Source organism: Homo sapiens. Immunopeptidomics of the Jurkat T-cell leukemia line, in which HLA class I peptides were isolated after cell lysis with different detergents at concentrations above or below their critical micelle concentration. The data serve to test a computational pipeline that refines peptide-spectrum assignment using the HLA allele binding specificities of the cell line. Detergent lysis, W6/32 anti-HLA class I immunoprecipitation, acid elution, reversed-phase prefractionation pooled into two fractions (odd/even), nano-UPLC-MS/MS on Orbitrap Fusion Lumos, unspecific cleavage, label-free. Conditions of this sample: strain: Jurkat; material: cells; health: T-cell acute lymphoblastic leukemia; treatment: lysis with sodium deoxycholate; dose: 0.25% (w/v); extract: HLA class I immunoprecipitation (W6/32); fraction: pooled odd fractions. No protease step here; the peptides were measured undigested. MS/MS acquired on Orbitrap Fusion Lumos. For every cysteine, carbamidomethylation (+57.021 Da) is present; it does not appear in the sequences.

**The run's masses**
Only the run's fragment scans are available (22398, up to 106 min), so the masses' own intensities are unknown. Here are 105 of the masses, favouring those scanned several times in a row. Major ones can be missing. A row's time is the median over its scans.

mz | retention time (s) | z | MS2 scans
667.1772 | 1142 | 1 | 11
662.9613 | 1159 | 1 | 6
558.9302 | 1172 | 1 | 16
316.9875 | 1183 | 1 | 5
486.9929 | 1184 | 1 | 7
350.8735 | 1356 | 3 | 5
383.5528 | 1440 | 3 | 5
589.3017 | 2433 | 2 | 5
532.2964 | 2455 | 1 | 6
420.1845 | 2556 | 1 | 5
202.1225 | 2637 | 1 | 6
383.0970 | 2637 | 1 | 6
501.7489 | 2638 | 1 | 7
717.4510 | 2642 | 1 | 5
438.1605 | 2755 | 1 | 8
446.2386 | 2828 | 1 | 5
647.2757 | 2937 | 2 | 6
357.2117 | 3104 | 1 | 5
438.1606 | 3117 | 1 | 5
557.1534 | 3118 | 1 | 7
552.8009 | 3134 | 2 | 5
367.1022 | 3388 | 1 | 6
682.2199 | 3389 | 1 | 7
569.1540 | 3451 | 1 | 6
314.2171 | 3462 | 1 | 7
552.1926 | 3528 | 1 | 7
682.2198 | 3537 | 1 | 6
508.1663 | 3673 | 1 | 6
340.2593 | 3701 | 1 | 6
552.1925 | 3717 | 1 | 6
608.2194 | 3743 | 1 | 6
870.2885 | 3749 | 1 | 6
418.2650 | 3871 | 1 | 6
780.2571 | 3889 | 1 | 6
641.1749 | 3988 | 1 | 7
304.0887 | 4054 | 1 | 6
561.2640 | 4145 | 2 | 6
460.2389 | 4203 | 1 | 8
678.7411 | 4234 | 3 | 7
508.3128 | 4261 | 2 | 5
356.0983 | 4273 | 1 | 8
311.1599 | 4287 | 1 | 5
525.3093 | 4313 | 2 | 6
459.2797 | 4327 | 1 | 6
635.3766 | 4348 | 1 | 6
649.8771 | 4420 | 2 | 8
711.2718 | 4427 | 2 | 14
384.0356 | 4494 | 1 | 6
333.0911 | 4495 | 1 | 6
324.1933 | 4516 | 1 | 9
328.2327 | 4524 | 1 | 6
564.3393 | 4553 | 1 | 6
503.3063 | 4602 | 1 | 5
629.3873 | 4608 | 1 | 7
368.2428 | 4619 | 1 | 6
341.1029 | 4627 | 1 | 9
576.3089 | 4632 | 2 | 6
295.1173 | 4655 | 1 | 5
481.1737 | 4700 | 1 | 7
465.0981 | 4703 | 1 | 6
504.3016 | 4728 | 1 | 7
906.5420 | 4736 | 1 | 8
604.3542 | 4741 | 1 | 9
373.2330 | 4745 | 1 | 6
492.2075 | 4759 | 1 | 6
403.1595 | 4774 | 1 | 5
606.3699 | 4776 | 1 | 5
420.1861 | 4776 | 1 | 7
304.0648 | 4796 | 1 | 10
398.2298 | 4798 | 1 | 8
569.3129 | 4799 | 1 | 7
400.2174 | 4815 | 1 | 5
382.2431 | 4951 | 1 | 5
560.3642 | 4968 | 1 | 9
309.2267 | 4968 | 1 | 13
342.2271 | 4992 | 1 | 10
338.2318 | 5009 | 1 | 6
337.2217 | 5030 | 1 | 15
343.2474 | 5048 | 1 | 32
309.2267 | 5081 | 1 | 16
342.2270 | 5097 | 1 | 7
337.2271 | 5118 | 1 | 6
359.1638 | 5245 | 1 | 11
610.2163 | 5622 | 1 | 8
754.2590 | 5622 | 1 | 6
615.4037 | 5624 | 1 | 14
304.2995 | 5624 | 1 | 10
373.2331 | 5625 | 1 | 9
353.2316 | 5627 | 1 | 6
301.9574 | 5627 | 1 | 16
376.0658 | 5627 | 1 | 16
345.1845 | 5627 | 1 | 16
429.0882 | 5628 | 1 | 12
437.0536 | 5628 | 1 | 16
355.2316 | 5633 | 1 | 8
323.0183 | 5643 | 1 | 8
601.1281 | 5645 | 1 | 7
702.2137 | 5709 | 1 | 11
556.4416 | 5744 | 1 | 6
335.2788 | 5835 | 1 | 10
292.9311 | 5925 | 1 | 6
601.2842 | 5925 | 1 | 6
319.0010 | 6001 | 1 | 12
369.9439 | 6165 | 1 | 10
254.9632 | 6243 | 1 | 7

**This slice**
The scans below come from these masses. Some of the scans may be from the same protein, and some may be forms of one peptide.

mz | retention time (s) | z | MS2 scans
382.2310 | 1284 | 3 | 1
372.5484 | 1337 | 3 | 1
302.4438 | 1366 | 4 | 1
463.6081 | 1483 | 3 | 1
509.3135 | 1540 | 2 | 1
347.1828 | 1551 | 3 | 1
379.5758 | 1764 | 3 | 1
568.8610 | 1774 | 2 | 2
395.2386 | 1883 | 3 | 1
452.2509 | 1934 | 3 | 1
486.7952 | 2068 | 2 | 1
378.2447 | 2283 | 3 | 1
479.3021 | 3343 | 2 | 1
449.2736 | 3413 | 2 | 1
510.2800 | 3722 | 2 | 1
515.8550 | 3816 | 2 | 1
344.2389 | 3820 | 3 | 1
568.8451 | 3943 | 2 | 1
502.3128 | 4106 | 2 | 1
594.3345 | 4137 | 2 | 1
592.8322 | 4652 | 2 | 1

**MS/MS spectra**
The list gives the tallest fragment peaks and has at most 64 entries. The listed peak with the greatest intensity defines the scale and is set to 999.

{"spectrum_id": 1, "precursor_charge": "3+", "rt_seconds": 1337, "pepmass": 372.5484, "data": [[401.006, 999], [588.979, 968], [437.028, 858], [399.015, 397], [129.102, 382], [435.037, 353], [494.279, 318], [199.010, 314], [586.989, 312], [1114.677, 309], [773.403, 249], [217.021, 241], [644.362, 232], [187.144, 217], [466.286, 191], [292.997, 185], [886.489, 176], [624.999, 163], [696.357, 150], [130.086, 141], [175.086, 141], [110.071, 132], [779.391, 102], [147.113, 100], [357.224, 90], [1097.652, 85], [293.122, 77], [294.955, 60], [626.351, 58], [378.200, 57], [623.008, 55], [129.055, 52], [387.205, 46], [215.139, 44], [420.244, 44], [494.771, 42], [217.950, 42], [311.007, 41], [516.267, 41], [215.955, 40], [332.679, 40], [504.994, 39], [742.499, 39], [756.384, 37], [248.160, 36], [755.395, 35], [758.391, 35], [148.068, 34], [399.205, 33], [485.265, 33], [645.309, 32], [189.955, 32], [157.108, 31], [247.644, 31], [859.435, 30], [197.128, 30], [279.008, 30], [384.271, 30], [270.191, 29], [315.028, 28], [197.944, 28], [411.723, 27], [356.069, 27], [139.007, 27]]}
Leading candidate: KTLEHRGFK
Conf.: 99%
Protein: ADP-ribosylation factor-like protein 2 (ARL2, P36404)
Assignments: imm. H = 110.071 | y1-H2O+ = 129.102 | y1-NH3+ = 130.086 | y1+ = 147.113 | y6-H2O++ = 378.200 | y6++ = 387.205 | b8++ = 485.265 | y5+ = 644.362 | y6-H2O+ = 755.395 | y6-NH3+ = 756.384 | y6+ = 773.403 | y7+ = 886.489

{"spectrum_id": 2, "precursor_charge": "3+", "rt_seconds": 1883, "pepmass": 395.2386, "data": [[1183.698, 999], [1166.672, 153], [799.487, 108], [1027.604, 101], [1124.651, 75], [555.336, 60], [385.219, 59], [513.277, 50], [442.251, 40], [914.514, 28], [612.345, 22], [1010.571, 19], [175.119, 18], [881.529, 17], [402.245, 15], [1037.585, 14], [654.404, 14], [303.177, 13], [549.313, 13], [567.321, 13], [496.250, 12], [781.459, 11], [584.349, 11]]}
Leading candidate: RLDQVIRQR
Conf.: 99%
Protein: Coiled-coil domain-containing protein 91 (CCDC91, Q7Z6B0)
Assignments: y1+ = 175.119 | y2+ = 303.177 | b3+ = 385.219 | y3-NH3+ = 442.251 | b4-NH3+ = 496.250 | b4+ = 513.277 | y4-NH3+ = 555.336 | a5+ = 584.349 | b5+ = 612.345 | y5-NH3+ = 654.404 | y6+ = 799.487 | b7+ = 881.529 | y7+ = 914.514 | y8-NH3+ = 1010.571 | y8+ = 1027.604 | prec+ = 1183.698

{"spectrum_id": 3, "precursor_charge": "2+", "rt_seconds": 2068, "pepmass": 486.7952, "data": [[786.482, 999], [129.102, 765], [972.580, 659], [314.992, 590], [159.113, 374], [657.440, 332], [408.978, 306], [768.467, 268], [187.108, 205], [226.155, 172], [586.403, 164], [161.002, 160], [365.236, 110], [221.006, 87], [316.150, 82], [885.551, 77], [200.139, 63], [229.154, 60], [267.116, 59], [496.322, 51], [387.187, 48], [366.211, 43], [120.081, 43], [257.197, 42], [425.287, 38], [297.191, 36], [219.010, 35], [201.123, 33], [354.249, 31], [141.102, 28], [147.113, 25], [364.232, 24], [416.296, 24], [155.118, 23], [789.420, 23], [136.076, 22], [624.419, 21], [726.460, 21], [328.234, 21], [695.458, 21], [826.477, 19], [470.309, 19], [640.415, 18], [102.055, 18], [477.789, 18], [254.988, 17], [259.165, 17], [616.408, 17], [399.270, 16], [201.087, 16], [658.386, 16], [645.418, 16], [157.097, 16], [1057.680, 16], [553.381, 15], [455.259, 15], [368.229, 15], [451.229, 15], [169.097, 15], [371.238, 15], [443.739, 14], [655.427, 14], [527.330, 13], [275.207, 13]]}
Leading candidate: SVEAVARLK
Conf.: 99%
Protein: Phospholysine phosphohistidine inorganic pyrophosphate phosphatase (LHPP, Q9H008)
Assignments: imm. E = 102.055 | y1-H2O+ = 129.102 | y1+ = 147.113 | a2+ = 159.113 | b2-H2O+ = 169.097 | b2+ = 187.108 | int(EA) = 201.087 | b3+ = 316.150 | b4+ = 387.187 | y3-NH3+ = 399.270 | y3+ = 416.296 | y4-NH3+ = 470.309 | prec-H2O++ = 477.789 | y5+ = 586.403 | y6-NH3+ = 640.415 | y6+ = 657.440 | y7-H2O+ = 768.467 | y7+ = 786.482 | b8+ = 826.477 | y8+ = 885.551 | prec+ = 972.580

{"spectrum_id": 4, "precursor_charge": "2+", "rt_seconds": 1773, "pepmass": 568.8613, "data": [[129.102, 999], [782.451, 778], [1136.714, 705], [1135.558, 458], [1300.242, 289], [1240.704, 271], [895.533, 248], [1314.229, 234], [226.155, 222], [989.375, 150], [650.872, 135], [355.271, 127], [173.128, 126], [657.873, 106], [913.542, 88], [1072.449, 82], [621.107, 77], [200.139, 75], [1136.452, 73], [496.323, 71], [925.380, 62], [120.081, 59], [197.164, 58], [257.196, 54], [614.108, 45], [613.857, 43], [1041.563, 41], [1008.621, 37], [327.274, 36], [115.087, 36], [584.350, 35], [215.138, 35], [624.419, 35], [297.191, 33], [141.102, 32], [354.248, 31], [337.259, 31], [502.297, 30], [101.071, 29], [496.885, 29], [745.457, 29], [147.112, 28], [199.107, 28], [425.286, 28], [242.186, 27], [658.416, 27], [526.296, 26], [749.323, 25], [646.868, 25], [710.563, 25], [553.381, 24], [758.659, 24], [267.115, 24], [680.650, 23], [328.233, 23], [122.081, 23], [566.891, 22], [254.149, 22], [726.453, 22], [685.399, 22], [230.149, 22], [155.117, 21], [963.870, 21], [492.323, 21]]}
Leading candidate: KIIPTPPRSK
Conf.: 99%
Protein: Membrane-bound transcription factor site-1 protease (MBTPS1, Q14703)
Assignments: y1-H2O+ = 129.102 | y1+ = 147.112 | b2+ = 242.186 | a3+ = 327.274 | b3-H2O+ = 337.259 | b3+ = 355.271 | y5+ = 584.350 | y6+ = 685.399 | y7+ = 782.451 | y8+ = 895.533 | y9+ = 1008.621 | prec+ = 1136.714

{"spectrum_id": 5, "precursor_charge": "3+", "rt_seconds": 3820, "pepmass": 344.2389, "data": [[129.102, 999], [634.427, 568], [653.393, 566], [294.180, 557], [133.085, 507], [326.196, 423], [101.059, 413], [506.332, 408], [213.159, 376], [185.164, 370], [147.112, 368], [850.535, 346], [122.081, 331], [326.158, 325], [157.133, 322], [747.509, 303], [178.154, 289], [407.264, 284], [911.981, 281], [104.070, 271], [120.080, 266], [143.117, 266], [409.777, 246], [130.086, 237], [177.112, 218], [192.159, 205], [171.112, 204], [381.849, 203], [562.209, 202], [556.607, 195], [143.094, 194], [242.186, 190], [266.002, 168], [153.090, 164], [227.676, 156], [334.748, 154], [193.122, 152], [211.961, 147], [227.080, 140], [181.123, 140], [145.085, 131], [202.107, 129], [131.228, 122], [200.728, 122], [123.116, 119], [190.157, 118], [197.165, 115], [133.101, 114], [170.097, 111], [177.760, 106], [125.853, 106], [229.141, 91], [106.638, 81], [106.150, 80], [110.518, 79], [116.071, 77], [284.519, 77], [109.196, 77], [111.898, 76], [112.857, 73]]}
Leading candidate: IVALKVLFK
Conf.: 99%
Protein: Aurora kinase B (AURKB, Q96GD4) (or a close relative)
Assignments: imm. F = 120.080 | y1-H2O+ = 129.102 | y1-NH3+ = 130.086 | y1+ = 147.112 | a2+ = 185.164 | b2+ = 213.159 | y2+ = 294.180 | y3+ = 407.264 | y7++ = 409.777 | y4+ = 506.332 | y5+ = 634.427 | y6+ = 747.509

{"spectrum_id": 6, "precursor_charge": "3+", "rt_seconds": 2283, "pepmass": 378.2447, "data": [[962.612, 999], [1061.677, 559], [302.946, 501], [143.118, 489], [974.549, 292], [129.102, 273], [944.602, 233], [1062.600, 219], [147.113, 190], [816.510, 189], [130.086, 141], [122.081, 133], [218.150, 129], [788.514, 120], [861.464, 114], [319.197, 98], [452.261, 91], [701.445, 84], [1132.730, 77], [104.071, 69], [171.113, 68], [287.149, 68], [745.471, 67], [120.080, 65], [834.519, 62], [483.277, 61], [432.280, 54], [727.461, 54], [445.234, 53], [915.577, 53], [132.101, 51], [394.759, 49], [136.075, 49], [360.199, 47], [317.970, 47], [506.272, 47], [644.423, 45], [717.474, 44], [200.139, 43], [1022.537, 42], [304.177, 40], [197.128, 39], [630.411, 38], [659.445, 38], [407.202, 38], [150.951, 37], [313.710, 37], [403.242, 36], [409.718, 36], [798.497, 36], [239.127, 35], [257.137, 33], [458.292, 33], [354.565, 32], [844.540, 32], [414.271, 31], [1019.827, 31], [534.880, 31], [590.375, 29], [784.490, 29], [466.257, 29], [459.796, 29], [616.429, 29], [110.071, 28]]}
Leading candidate: AVFRVKLTAK
Conf.: 99%
Protein: Transmembrane protein 131 (TMEM131, Q92545)
Assignments: imm. F = 120.080 | y1-H2O+ = 129.102 | y1-NH3+ = 130.086 | a2+ = 143.118 | y1+ = 147.113 | b2+ = 171.113 | y2-H2O+ = 200.139 | y2+ = 218.150 | int(FR) = 304.177 | y3+ = 319.197 | y9+++ = 354.565 | int(VFR) = 403.242 | y4-H2O+ = 414.271 | y4+ = 432.280 | b8++ = 458.292 | y6+ = 659.445 | b6+ = 701.445 | b8+ = 915.577 | y8-H2O+ = 944.602 | y8+ = 962.612 | y9+ = 1061.677

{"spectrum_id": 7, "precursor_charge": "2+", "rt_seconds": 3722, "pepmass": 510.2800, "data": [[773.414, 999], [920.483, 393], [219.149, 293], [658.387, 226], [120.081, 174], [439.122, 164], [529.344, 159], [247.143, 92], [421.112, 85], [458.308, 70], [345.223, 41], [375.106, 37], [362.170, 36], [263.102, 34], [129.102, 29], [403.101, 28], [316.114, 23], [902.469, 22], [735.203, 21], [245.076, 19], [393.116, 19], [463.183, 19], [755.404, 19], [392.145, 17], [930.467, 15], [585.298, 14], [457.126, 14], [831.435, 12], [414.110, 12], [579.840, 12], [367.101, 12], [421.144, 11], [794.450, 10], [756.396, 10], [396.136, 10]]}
Leading candidate: VFDEAIRAV
Conf.: 99%
Protein: Ras-related C3 botulinum toxin substrate 1 (RAC1, P63000) (or a close relative)
Assignments: imm. F = 120.081 | a2+ = 219.149 | int(DE) = 245.076 | b2+ = 247.143 | int(FD) = 263.102 | int(DEA) = 316.114 | y3+ = 345.223 | b3+ = 362.170 | int(FDE) = 392.145 | y4+ = 458.308 | int(FDEA) = 463.183 | y5+ = 529.344 | y6+ = 658.387 | y7-H2O+ = 755.404 | y7+ = 773.414 | b7+ = 831.435 | b8+ = 902.469 | y8+ = 920.483

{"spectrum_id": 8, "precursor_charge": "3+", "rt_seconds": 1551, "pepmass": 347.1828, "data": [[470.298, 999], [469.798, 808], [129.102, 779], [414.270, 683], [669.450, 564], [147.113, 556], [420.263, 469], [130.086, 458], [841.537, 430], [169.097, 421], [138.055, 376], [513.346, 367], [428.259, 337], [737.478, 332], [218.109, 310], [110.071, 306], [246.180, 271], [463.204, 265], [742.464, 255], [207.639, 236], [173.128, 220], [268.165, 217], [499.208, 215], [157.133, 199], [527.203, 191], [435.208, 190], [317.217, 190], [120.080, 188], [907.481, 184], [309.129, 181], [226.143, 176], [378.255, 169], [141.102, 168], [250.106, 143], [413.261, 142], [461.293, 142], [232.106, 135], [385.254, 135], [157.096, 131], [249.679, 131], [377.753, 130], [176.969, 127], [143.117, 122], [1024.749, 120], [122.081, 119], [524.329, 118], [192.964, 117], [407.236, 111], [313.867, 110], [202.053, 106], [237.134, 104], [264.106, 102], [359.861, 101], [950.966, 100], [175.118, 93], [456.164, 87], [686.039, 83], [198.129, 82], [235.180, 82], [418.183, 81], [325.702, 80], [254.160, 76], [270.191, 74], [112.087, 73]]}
Leading candidate: AM(+15.99)NGHVPAVK
Conf.: 99%
Protein: Ankyrin repeat and KH domain-containing protein 1 (ANKHD1, Q8IWZ3)
Assignments: imm. H = 110.071 | y1-H2O+ = 129.102 | y1-NH3+ = 130.086 | y1+ = 147.113 | y4++ = 207.639 | y2+ = 246.180 | b5++ = 264.106 | int(VPA) = 268.165 | int(NGH) = 309.129 | y3+ = 317.217 | y6++ = 325.702 | y4+ = 414.270 | int(M(+15.99)NGH) = 456.164 | b5-CH4SO+ = 463.204 | a5+ = 499.208 | b5+ = 527.203

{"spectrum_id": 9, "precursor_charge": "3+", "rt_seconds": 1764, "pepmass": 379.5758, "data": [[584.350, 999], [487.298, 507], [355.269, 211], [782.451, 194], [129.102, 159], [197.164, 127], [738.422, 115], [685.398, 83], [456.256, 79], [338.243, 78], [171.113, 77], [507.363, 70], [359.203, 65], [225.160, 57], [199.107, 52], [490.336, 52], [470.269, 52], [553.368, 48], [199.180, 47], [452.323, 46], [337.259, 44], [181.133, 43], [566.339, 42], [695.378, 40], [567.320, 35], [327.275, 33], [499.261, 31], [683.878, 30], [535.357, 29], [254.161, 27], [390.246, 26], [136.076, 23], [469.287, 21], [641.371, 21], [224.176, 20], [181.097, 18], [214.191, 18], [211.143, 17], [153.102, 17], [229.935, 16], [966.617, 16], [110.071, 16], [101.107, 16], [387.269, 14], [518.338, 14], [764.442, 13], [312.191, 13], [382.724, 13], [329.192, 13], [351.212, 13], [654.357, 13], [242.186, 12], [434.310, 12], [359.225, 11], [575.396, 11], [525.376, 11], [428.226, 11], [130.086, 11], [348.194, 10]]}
The same neutral mass as scan 4, at another charge and at about the same time. Shared peaks include scan 4's b2+, b3+, y5+, y6+ and y7+.
Leading candidate: KIIPTPPRSK
Conf.: 99%
Protein: Membrane-bound transcription factor site-1 protease (MBTPS1, Q14703)
Assignments: a1+ = 101.107 | y1-H2O+ = 129.102 | y1-NH3+ = 130.086 | int(PT-CO) = 171.113 | int(PT-H2O) = 181.097 | int(PT) = 199.107 | int(IP) = 211.143 | a2+ = 214.191 | b2-H2O+ = 224.176 | b2-NH3+ = 225.160 | b2+ = 242.186 | int(PR) = 254.161 | int(IPT) = 312.191 | a3+ = 327.275 | b3-H2O+ = 337.259 | b3-NH3+ = 338.243 | int(PPR) = 351.212 | b3+ = 355.269 | y7-H2O++ = 382.724 | y3+ = 390.246 | b4-H2O+ = 434.310 | b4+ = 452.323 | y4-H2O+ = 469.287 | y4-NH3+ = 470.269 | y4+ = 487.298 | a5+ = 525.376 | b5-H2O+ = 535.357 | b5+ = 553.368 | y5-H2O+ = 566.339 | y5-NH3+ = 567.320 | y5+ = 584.350 | y6+ = 685.398 | y7-H2O+ = 764.442 | y7+ = 782.451

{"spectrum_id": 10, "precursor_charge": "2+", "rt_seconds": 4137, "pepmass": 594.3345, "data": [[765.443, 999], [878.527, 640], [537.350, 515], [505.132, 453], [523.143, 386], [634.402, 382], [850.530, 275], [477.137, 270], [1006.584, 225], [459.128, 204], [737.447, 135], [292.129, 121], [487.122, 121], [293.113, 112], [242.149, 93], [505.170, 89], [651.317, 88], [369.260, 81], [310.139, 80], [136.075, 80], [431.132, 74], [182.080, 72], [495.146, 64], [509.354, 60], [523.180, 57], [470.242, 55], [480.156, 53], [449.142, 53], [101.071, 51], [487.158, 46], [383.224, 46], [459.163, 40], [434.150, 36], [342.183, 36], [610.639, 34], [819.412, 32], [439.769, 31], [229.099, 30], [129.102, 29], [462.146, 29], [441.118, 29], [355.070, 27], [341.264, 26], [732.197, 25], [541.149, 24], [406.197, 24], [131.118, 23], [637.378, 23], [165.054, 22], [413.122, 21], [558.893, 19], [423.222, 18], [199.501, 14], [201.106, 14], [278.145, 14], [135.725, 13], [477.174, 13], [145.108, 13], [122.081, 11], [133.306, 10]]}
Leading candidate: RVLPAPMLQY
Conf.: 99%
Protein: Protein argonaute-4 (AGO4, Q9HCK5) (or a close relative)
Assignments: imm. Q = 101.071 | imm. Y = 136.075 | y1+ = 182.080 | int(PM-CO) = 201.106 | int(PM) = 229.099 | int(LQ) = 242.149 | y2-H2O+ = 292.129 | y2-NH3+ = 293.113 | y2+ = 310.139 | a3+ = 341.264 | int(PML) = 342.183 | b3+ = 369.260 | b7++ = 383.224 | y3-NH3+ = 406.197 | y3+ = 423.222 | b8++ = 439.769 | int(PMLQ) = 470.242 | a5+ = 509.354 | b5+ = 537.350 | b6+ = 634.402 | y5+ = 651.317 | a7+ = 737.447 | b7+ = 765.443 | y7+ = 819.412 | a8+ = 850.530 | b8+ = 878.527 | b9+ = 1006.584

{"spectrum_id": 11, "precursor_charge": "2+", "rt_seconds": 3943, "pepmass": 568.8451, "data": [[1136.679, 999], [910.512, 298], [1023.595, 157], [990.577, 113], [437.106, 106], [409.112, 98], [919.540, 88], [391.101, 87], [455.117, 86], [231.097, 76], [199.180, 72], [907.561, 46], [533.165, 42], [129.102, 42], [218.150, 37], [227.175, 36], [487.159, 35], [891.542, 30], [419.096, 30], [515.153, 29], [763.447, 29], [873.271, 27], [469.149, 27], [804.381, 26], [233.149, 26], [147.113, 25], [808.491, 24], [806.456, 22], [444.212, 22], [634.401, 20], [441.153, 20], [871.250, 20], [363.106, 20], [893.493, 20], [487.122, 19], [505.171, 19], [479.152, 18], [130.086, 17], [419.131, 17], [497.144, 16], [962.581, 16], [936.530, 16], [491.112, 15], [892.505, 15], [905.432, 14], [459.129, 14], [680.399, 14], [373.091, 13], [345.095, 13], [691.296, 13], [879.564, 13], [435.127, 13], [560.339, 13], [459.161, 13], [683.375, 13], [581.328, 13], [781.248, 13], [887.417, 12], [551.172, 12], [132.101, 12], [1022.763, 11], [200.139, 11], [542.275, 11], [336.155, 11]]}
Leading candidate: LLFERFIAK
Conf.: 99%
Protein: Ceramide synthase 5 (CERS5, Q8N5B7)
Assignments: y1-H2O+ = 129.102 | y1-NH3+ = 130.086 | y1+ = 147.113 | a2+ = 199.180 | y2-H2O+ = 200.139 | y2+ = 218.150 | b2+ = 227.175 | y5+ = 634.401 | y6+ = 763.447 | b6+ = 806.456 | a7+ = 891.542 | y7-H2O+ = 892.505 | y7-NH3+ = 893.493 | y7+ = 910.512 | b7+ = 919.540 | a8+ = 962.581 | b8+ = 990.577 | y8+ = 1023.595 | prec+ = 1136.679

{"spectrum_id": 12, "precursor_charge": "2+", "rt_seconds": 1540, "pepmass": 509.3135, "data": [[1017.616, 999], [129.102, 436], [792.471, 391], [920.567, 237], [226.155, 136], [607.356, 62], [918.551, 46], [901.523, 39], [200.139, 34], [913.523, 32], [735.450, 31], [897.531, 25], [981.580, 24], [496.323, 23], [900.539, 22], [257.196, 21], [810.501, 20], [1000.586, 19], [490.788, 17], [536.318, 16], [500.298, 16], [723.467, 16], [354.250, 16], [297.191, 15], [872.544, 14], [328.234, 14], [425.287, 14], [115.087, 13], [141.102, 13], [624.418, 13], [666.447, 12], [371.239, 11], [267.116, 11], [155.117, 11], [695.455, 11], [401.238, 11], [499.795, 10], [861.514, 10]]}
Leading candidate: PKGKAYRVV
Conf.: 99%
Protein: Distal membrane-arm assembly complex protein 1 (DMAC1, Q96GE9)
Assignments: b2+ = 226.155 | b7++ = 401.238 | y4+ = 536.318 | y5+ = 607.356 | y6+ = 735.450 | y7+ = 792.471 | a8+ = 872.544 | b8+ = 900.539 | y8+ = 920.567 | prec+ = 1017.616

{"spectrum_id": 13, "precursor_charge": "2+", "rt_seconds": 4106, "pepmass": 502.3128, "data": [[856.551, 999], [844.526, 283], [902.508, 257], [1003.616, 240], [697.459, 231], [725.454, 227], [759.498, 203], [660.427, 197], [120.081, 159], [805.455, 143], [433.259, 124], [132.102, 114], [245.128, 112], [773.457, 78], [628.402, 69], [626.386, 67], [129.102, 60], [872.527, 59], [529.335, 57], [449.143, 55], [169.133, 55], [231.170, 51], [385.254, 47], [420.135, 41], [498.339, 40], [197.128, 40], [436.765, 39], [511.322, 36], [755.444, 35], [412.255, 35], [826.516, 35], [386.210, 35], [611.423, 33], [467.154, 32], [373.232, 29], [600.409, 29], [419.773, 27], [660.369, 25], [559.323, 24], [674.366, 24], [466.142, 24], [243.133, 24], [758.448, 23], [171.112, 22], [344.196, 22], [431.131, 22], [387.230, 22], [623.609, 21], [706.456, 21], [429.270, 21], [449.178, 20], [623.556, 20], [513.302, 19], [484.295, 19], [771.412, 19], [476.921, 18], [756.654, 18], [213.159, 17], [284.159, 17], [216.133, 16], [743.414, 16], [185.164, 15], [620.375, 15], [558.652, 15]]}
Leading candidate: FPVSKTLVL
Conf.: 99%
Protein: Telomere-associated protein RIF1 (RIF1, Q5UIP0)
Assignments: imm. F = 120.081 | y1+ = 132.102 | int(PV-CO) = 169.133 | int(PV) = 197.128 | y2-H2O+ = 213.159 | int(SK) = 216.133 | y2+ = 231.170 | b2+ = 245.128 | int(PVS) = 284.159 | b3+ = 344.196 | b7++ = 387.230 | int(PVSK) = 412.255 | y8-H2O++ = 419.773 | b8++ = 436.765 | int(PVSKT) = 513.302 | b5+ = 559.323 | int(PVSKTL) = 626.386 | b6+ = 660.369 | y6+ = 660.427 | b7-H2O+ = 755.444 | y7+ = 759.498 | b7+ = 773.457 | a8+ = 844.526 | y8+ = 856.551 | b8+ = 872.527 | prec+ = 1003.616

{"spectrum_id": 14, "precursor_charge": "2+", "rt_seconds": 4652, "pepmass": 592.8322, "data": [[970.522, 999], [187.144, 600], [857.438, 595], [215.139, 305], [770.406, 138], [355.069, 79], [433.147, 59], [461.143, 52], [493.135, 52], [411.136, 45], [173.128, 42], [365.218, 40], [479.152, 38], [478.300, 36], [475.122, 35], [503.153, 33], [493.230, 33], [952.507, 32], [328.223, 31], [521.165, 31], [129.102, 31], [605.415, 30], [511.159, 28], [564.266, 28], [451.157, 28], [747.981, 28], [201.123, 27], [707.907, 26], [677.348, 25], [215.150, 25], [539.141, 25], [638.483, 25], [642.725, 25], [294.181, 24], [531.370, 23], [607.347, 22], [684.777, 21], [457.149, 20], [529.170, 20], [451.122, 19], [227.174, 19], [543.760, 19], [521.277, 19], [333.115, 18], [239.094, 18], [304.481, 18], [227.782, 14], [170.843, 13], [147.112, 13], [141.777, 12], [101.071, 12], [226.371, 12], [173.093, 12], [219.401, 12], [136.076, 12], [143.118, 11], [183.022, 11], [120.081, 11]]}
Leading candidate: TLLSYELAFK
Conf.: 99%
Protein: Interleukin-9 receptor (IL9R, Q01113)
Assignments: imm. F = 120.081 | y1-H2O+ = 129.102 | imm. Y = 136.076 | y1+ = 147.112 | int(LS-CO) = 173.128 | a2+ = 187.144 | int(LS) = 201.123 | b2+ = 215.139 | int(LL) = 227.174 | y2+ = 294.181 | b3+ = 328.223 | y3+ = 365.218 | y4+ = 478.300 | int(LSYE) = 493.230 | y5+ = 607.347 | y6+ = 770.406 | y7+ = 857.438 | y8-H2O+ = 952.507 | y8+ = 970.522

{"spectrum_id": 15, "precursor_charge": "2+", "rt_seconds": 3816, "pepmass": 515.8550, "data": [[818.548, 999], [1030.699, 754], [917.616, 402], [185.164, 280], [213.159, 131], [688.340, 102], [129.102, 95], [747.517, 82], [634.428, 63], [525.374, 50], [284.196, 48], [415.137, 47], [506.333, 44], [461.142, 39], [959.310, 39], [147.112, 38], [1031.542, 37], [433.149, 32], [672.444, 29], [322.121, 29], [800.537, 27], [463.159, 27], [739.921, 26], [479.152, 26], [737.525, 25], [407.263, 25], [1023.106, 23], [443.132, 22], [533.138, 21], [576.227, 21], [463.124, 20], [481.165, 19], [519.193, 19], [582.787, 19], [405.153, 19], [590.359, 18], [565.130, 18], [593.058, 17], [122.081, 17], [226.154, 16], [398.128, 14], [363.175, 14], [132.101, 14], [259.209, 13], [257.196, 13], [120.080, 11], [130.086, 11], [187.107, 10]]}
Same neutral mass as scan 5, in a different charge state and at about the same time. The peaks in common include that scan's b2+, y1+, y3+, y4+, y5+ and y6+.
Leading candidate: IVALKVLFK
Conf.: 99%
Protein: Aurora kinase B (AURKB, Q96GD4) (or a close relative)
Assignments: imm. F = 120.080 | y1-H2O+ = 129.102 | y1-NH3+ = 130.086 | y1+ = 147.112 | a2+ = 185.164 | b2+ = 213.159 | b3+ = 284.196 | y3+ = 407.263 | y4+ = 506.333 | b5+ = 525.374 | y5+ = 634.428 | b7+ = 737.525 | y6+ = 747.517 | y7+ = 818.548 | y8+ = 917.616 | prec+ = 1030.699

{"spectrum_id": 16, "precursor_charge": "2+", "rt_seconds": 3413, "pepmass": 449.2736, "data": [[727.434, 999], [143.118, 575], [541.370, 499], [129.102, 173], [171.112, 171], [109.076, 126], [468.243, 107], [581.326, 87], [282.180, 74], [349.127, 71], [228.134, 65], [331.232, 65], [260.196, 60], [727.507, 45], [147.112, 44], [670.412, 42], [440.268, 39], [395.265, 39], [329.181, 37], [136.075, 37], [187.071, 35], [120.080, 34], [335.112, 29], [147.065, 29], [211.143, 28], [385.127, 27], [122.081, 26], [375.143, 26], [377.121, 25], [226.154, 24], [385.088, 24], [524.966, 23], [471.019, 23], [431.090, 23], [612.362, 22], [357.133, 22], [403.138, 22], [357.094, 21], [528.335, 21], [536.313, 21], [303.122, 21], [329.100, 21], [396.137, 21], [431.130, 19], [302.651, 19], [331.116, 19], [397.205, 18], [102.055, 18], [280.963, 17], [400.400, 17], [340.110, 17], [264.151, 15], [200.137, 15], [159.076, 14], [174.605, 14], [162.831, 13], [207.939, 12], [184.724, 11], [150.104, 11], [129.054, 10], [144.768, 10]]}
Leading candidate: GLGEPLALK
Conf.: 99%
Protein: Nurim (NRM, Q8IXM6)
Assignments: imm. E = 102.055 | y1-H2O+ = 129.102 | a2+ = 143.118 | y1+ = 147.112 | int(GE-CO) = 159.076 | b2+ = 171.112 | int(GE) = 187.071 | a3+ = 200.137 | int(PL) = 211.143 | b3+ = 228.134 | y2+ = 260.196 | int(PLA) = 282.180 | y3+ = 331.232 | int(PLAL) = 395.265 | int(LGEP) = 397.205 | prec-H2O++ = 440.268 | y5+ = 541.370 | y6+ = 670.412 | y7+ = 727.434

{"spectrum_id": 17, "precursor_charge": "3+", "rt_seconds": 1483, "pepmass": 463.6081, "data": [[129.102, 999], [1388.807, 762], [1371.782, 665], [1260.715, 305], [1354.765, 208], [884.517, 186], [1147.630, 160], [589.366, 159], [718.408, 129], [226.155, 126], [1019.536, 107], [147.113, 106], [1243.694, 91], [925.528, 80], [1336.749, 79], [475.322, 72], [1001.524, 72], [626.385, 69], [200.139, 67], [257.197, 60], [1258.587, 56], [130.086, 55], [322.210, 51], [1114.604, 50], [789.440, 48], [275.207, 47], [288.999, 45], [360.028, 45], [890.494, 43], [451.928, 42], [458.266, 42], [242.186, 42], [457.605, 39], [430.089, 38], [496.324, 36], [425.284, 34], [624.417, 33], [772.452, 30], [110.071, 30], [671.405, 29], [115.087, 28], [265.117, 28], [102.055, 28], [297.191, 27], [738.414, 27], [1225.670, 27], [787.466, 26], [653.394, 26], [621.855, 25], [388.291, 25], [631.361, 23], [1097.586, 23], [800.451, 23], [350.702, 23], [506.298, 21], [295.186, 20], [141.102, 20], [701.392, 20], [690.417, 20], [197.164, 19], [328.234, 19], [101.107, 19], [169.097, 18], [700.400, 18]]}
Leading candidate: KLKETAENSLKK
Conf.: 99%
Protein: Heat shock protein 105 kDa (HSPH1, Q92598)
Assignments: a1+ = 101.107 | imm. E = 102.055 | y1-H2O+ = 129.102 | y1-NH3+ = 130.086 | y1+ = 147.113 | b2+ = 242.186 | y2-H2O+ = 257.197 | y2+ = 275.207 | y5++ = 295.186 | y6-H2O++ = 350.702 | y3+ = 388.291 | prec-H2O+++ = 457.605 | y4+ = 475.322 | y5+ = 589.366 | b11++ = 621.855 | b6-H2O+ = 653.394 | b6+ = 671.405 | y6-H2O+ = 700.400 | y6+ = 718.408 | a7+ = 772.452 | y7+ = 789.440 | b7+ = 800.451 | y8+ = 890.494 | b9+ = 1001.524 | y9+ = 1019.536 | b10-NH3+ = 1097.586 | b10+ = 1114.604 | y10+ = 1147.630 | b11-NH3+ = 1225.670 | y11-NH3+ = 1243.694 | y11+ = 1260.715 | prec+ = 1388.807

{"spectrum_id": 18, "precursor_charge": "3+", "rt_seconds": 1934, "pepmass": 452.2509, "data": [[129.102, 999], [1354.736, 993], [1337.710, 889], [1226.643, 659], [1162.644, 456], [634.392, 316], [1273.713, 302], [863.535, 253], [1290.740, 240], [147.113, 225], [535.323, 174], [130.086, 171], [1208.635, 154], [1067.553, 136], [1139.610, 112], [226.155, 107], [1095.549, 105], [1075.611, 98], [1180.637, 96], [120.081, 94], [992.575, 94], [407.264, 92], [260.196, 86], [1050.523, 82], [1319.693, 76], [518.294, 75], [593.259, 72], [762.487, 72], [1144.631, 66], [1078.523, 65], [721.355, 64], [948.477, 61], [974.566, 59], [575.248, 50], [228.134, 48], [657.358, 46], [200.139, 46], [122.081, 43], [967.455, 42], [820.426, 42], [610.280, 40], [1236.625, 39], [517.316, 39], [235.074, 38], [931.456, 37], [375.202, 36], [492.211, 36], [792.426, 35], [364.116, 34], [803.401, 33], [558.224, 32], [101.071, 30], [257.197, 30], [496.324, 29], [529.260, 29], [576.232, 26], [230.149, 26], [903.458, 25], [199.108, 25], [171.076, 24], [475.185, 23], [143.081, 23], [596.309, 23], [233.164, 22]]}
Leading candidate: KSM(+15.99)ETKVQFLK
Conf.: 99%
Protein: Chitinase-3-like protein 2 (CHI3L2, Q15782)
Assignments: imm. Q = 101.071 | imm. F = 120.081 | y1-H2O+ = 129.102 | y1-NH3+ = 130.086 | y1+ = 147.113 | b2-NH3+ = 199.108 | y2+ = 260.196 | int(SM(+15.99)E) = 364.116 | int(VQF) = 375.202 | y3+ = 407.264 | b4-NH3+ = 475.185 | b4+ = 492.211 | y4-H2O+ = 517.316 | y4-NH3+ = 518.294 | b5-CH4SO+ = 529.260 | y4+ = 535.323 | b5-H2O+ = 575.248 | b5-NH3+ = 576.232 | b5+ = 593.259 | b10-NH3++ = 596.309 | y5+ = 634.392 | b6-CH4SO+ = 657.358 | b6+ = 721.355 | y6+ = 762.487 | a7+ = 792.426 | b7-NH3+ = 803.401 | b7+ = 820.426 | y7+ = 863.535 | b8-NH3+ = 931.456 | b8+ = 948.477 | y8-H2O+ = 974.566 | y8+ = 992.575 | a9+ = 1067.553 | y9-CH4SO+ = 1075.611 | b9-NH3+ = 1078.523 | b9+ = 1095.549 | y9+ = 1139.610 | b10-CH4SO+ = 1144.631 | y10-CH4SO+ = 1162.644 | a10+ = 1180.637 | b10+ = 1208.635 | y10+ = 1226.643 | prec+ = 1354.736

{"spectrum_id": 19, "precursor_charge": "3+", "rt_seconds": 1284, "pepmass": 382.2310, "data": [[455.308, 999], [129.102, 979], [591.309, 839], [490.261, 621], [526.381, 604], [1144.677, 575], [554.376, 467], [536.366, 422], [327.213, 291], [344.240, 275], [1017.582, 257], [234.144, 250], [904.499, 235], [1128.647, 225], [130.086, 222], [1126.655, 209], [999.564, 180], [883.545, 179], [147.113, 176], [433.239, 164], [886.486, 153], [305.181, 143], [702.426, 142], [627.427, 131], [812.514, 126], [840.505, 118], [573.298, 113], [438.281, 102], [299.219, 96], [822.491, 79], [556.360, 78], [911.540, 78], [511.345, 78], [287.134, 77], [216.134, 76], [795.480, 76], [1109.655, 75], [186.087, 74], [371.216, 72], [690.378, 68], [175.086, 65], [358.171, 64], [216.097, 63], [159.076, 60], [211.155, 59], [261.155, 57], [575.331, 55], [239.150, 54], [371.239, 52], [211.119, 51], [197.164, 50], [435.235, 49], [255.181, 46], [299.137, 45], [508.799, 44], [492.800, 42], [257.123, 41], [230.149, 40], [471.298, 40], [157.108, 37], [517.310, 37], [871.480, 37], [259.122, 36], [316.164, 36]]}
Leading candidate: RVAKVTGGAASK
Conf.: 99%
Protein: Large ribosomal subunit protein uL29 (RPL35, P42766)
Assignments: y1-H2O+ = 129.102 | y1-NH3+ = 130.086 | y1+ = 147.113 | int(TG) = 159.076 | int(GGA) = 186.087 | int(TGG) = 216.097 | y2-H2O+ = 216.134 | y2+ = 234.144 | b2-NH3+ = 239.150 | int(GGAA) = 257.123 | int(TGGA) = 287.134 | a3+ = 299.219 | y3+ = 305.181 | b3+ = 327.213 | y5+ = 433.239 | b4-NH3+ = 438.281 | b4+ = 455.308 | y6+ = 490.261 | a5+ = 526.381 | b5-H2O+ = 536.366 | b5+ = 554.376 | y7-H2O+ = 573.298 | y7+ = 591.309 | y8+ = 690.378 | a9+ = 812.514 | b9-H2O+ = 822.491 | b9+ = 840.505 | a10+ = 883.545 | b10+ = 911.540 | prec+ = 1144.677

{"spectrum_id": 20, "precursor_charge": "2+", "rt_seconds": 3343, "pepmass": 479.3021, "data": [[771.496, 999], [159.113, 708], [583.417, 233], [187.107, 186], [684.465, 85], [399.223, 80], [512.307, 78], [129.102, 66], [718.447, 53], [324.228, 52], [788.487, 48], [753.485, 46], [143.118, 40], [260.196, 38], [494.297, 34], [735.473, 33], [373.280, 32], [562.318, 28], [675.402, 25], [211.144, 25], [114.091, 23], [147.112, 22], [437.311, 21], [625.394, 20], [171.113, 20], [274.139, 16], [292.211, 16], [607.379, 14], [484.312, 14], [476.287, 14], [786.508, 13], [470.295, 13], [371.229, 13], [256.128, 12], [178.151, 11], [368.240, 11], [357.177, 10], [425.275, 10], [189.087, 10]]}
Leading candidate: SVSTPLIIK
Conf.: 99%
Protein: Dimethyladenosine transferase 1, mitochondrial (TFB1M, Q8WVM0)
Assignments: y1-H2O+ = 129.102 | y1+ = 147.112 | a2+ = 159.113 | b2+ = 187.107 | int(ST) = 189.087 | int(PL) = 211.144 | b3-H2O+ = 256.128 | y2+ = 260.196 | b3+ = 274.139 | y5++ = 292.211 | int(PLI) = 324.228 | b4-H2O+ = 357.177 | y3+ = 373.280 | int(STPL) = 399.223 | int(TPLI) = 425.275 | int(PLII) = 437.311 | prec-H2O++ = 470.295 | y5+ = 583.417 | y6+ = 684.465 | y7-H2O+ = 753.485 | y7+ = 771.496

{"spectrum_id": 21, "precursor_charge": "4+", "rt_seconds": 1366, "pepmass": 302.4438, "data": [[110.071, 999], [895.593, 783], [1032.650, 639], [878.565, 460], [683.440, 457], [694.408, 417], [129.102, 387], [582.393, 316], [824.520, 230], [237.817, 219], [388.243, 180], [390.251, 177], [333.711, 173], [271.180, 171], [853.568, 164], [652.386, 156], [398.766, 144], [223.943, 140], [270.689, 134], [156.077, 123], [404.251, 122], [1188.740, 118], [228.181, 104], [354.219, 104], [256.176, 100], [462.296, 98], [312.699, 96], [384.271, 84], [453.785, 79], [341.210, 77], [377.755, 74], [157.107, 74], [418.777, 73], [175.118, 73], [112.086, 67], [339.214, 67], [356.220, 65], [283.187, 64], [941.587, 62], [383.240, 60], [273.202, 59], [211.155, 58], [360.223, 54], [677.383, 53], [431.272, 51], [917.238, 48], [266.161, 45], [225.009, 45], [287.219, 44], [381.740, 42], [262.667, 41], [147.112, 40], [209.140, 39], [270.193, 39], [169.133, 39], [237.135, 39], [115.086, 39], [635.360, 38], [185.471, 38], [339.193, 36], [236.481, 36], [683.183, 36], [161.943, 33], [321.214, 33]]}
Leading candidate: RLRRELVHK
Conf.: 99%
Protein: Targeting protein for Xklp2 (TPX2, Q9ULW0)
Assignments: imm. H = 110.071 | imm. R-NH3 = 112.086 | y1-H2O+ = 129.102 | y1+ = 147.112 | b5+++ = 237.817 | y2-H2O+ = 266.161 | b2+ = 270.193 | b4-NH3++ = 283.187 | b8+++ = 354.219 | b5++ = 356.220 | y3+ = 383.240 | b6-NH3++ = 404.251 | b7-NH3++ = 453.785 | b7++ = 462.296 | b4+ = 582.393 | b5-NH3+ = 694.408 | b6+ = 824.520 | y8-H2O+ = 1032.650

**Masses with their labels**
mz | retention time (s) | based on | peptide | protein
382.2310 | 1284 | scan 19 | RVAKVTGGAASK | RPL35
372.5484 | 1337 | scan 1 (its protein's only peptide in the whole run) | KTLEHRGFK | ARL2 (rests on one peptide)
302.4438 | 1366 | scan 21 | RLRRELVHK | TPX2
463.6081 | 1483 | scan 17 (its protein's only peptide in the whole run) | KLKETAENSLKK | HSPH1 (rests on one peptide)
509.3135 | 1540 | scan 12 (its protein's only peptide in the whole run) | PKGKAYRVV | DMAC1 (rests on one peptide)
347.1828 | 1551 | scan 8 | AM(+15.99)NGHVPAVK | ANKHD1
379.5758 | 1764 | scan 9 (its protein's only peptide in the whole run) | KIIPTPPRSK | MBTPS1 (rests on one peptide)
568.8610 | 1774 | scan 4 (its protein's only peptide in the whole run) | KIIPTPPRSK | MBTPS1 (rests on one peptide)
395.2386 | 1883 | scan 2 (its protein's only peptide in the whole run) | RLDQVIRQR | CCDC91 (rests on one peptide)
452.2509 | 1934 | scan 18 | KSM(+15.99)ETKVQFLK | CHI3L2
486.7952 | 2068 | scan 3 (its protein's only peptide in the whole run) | SVEAVARLK | LHPP (rests on one peptide)
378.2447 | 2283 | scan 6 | AVFRVKLTAK | TMEM131
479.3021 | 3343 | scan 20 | SVSTPLIIK | TFB1M
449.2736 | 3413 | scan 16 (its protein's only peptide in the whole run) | GLGEPLALK | NRM (rests on one peptide)
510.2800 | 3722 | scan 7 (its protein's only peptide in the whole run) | VFDEAIRAV | RAC1 (or a close relative) (rests on one peptide)
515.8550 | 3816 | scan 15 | IVALKVLFK | AURKB (or a close relative)
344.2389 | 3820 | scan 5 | IVALKVLFK | AURKB (or a close relative)
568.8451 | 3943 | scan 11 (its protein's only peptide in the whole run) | LLFERFIAK | CERS5 (rests on one peptide)
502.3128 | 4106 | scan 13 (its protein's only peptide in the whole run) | FPVSKTLVL | RIF1 (rests on one peptide)
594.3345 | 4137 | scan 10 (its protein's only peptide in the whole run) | RVLPAPMLQY | AGO4 (or a close relative) (rests on one peptide)
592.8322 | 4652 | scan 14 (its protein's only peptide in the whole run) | TLLSYELAFK | IL9R (rests on one peptide)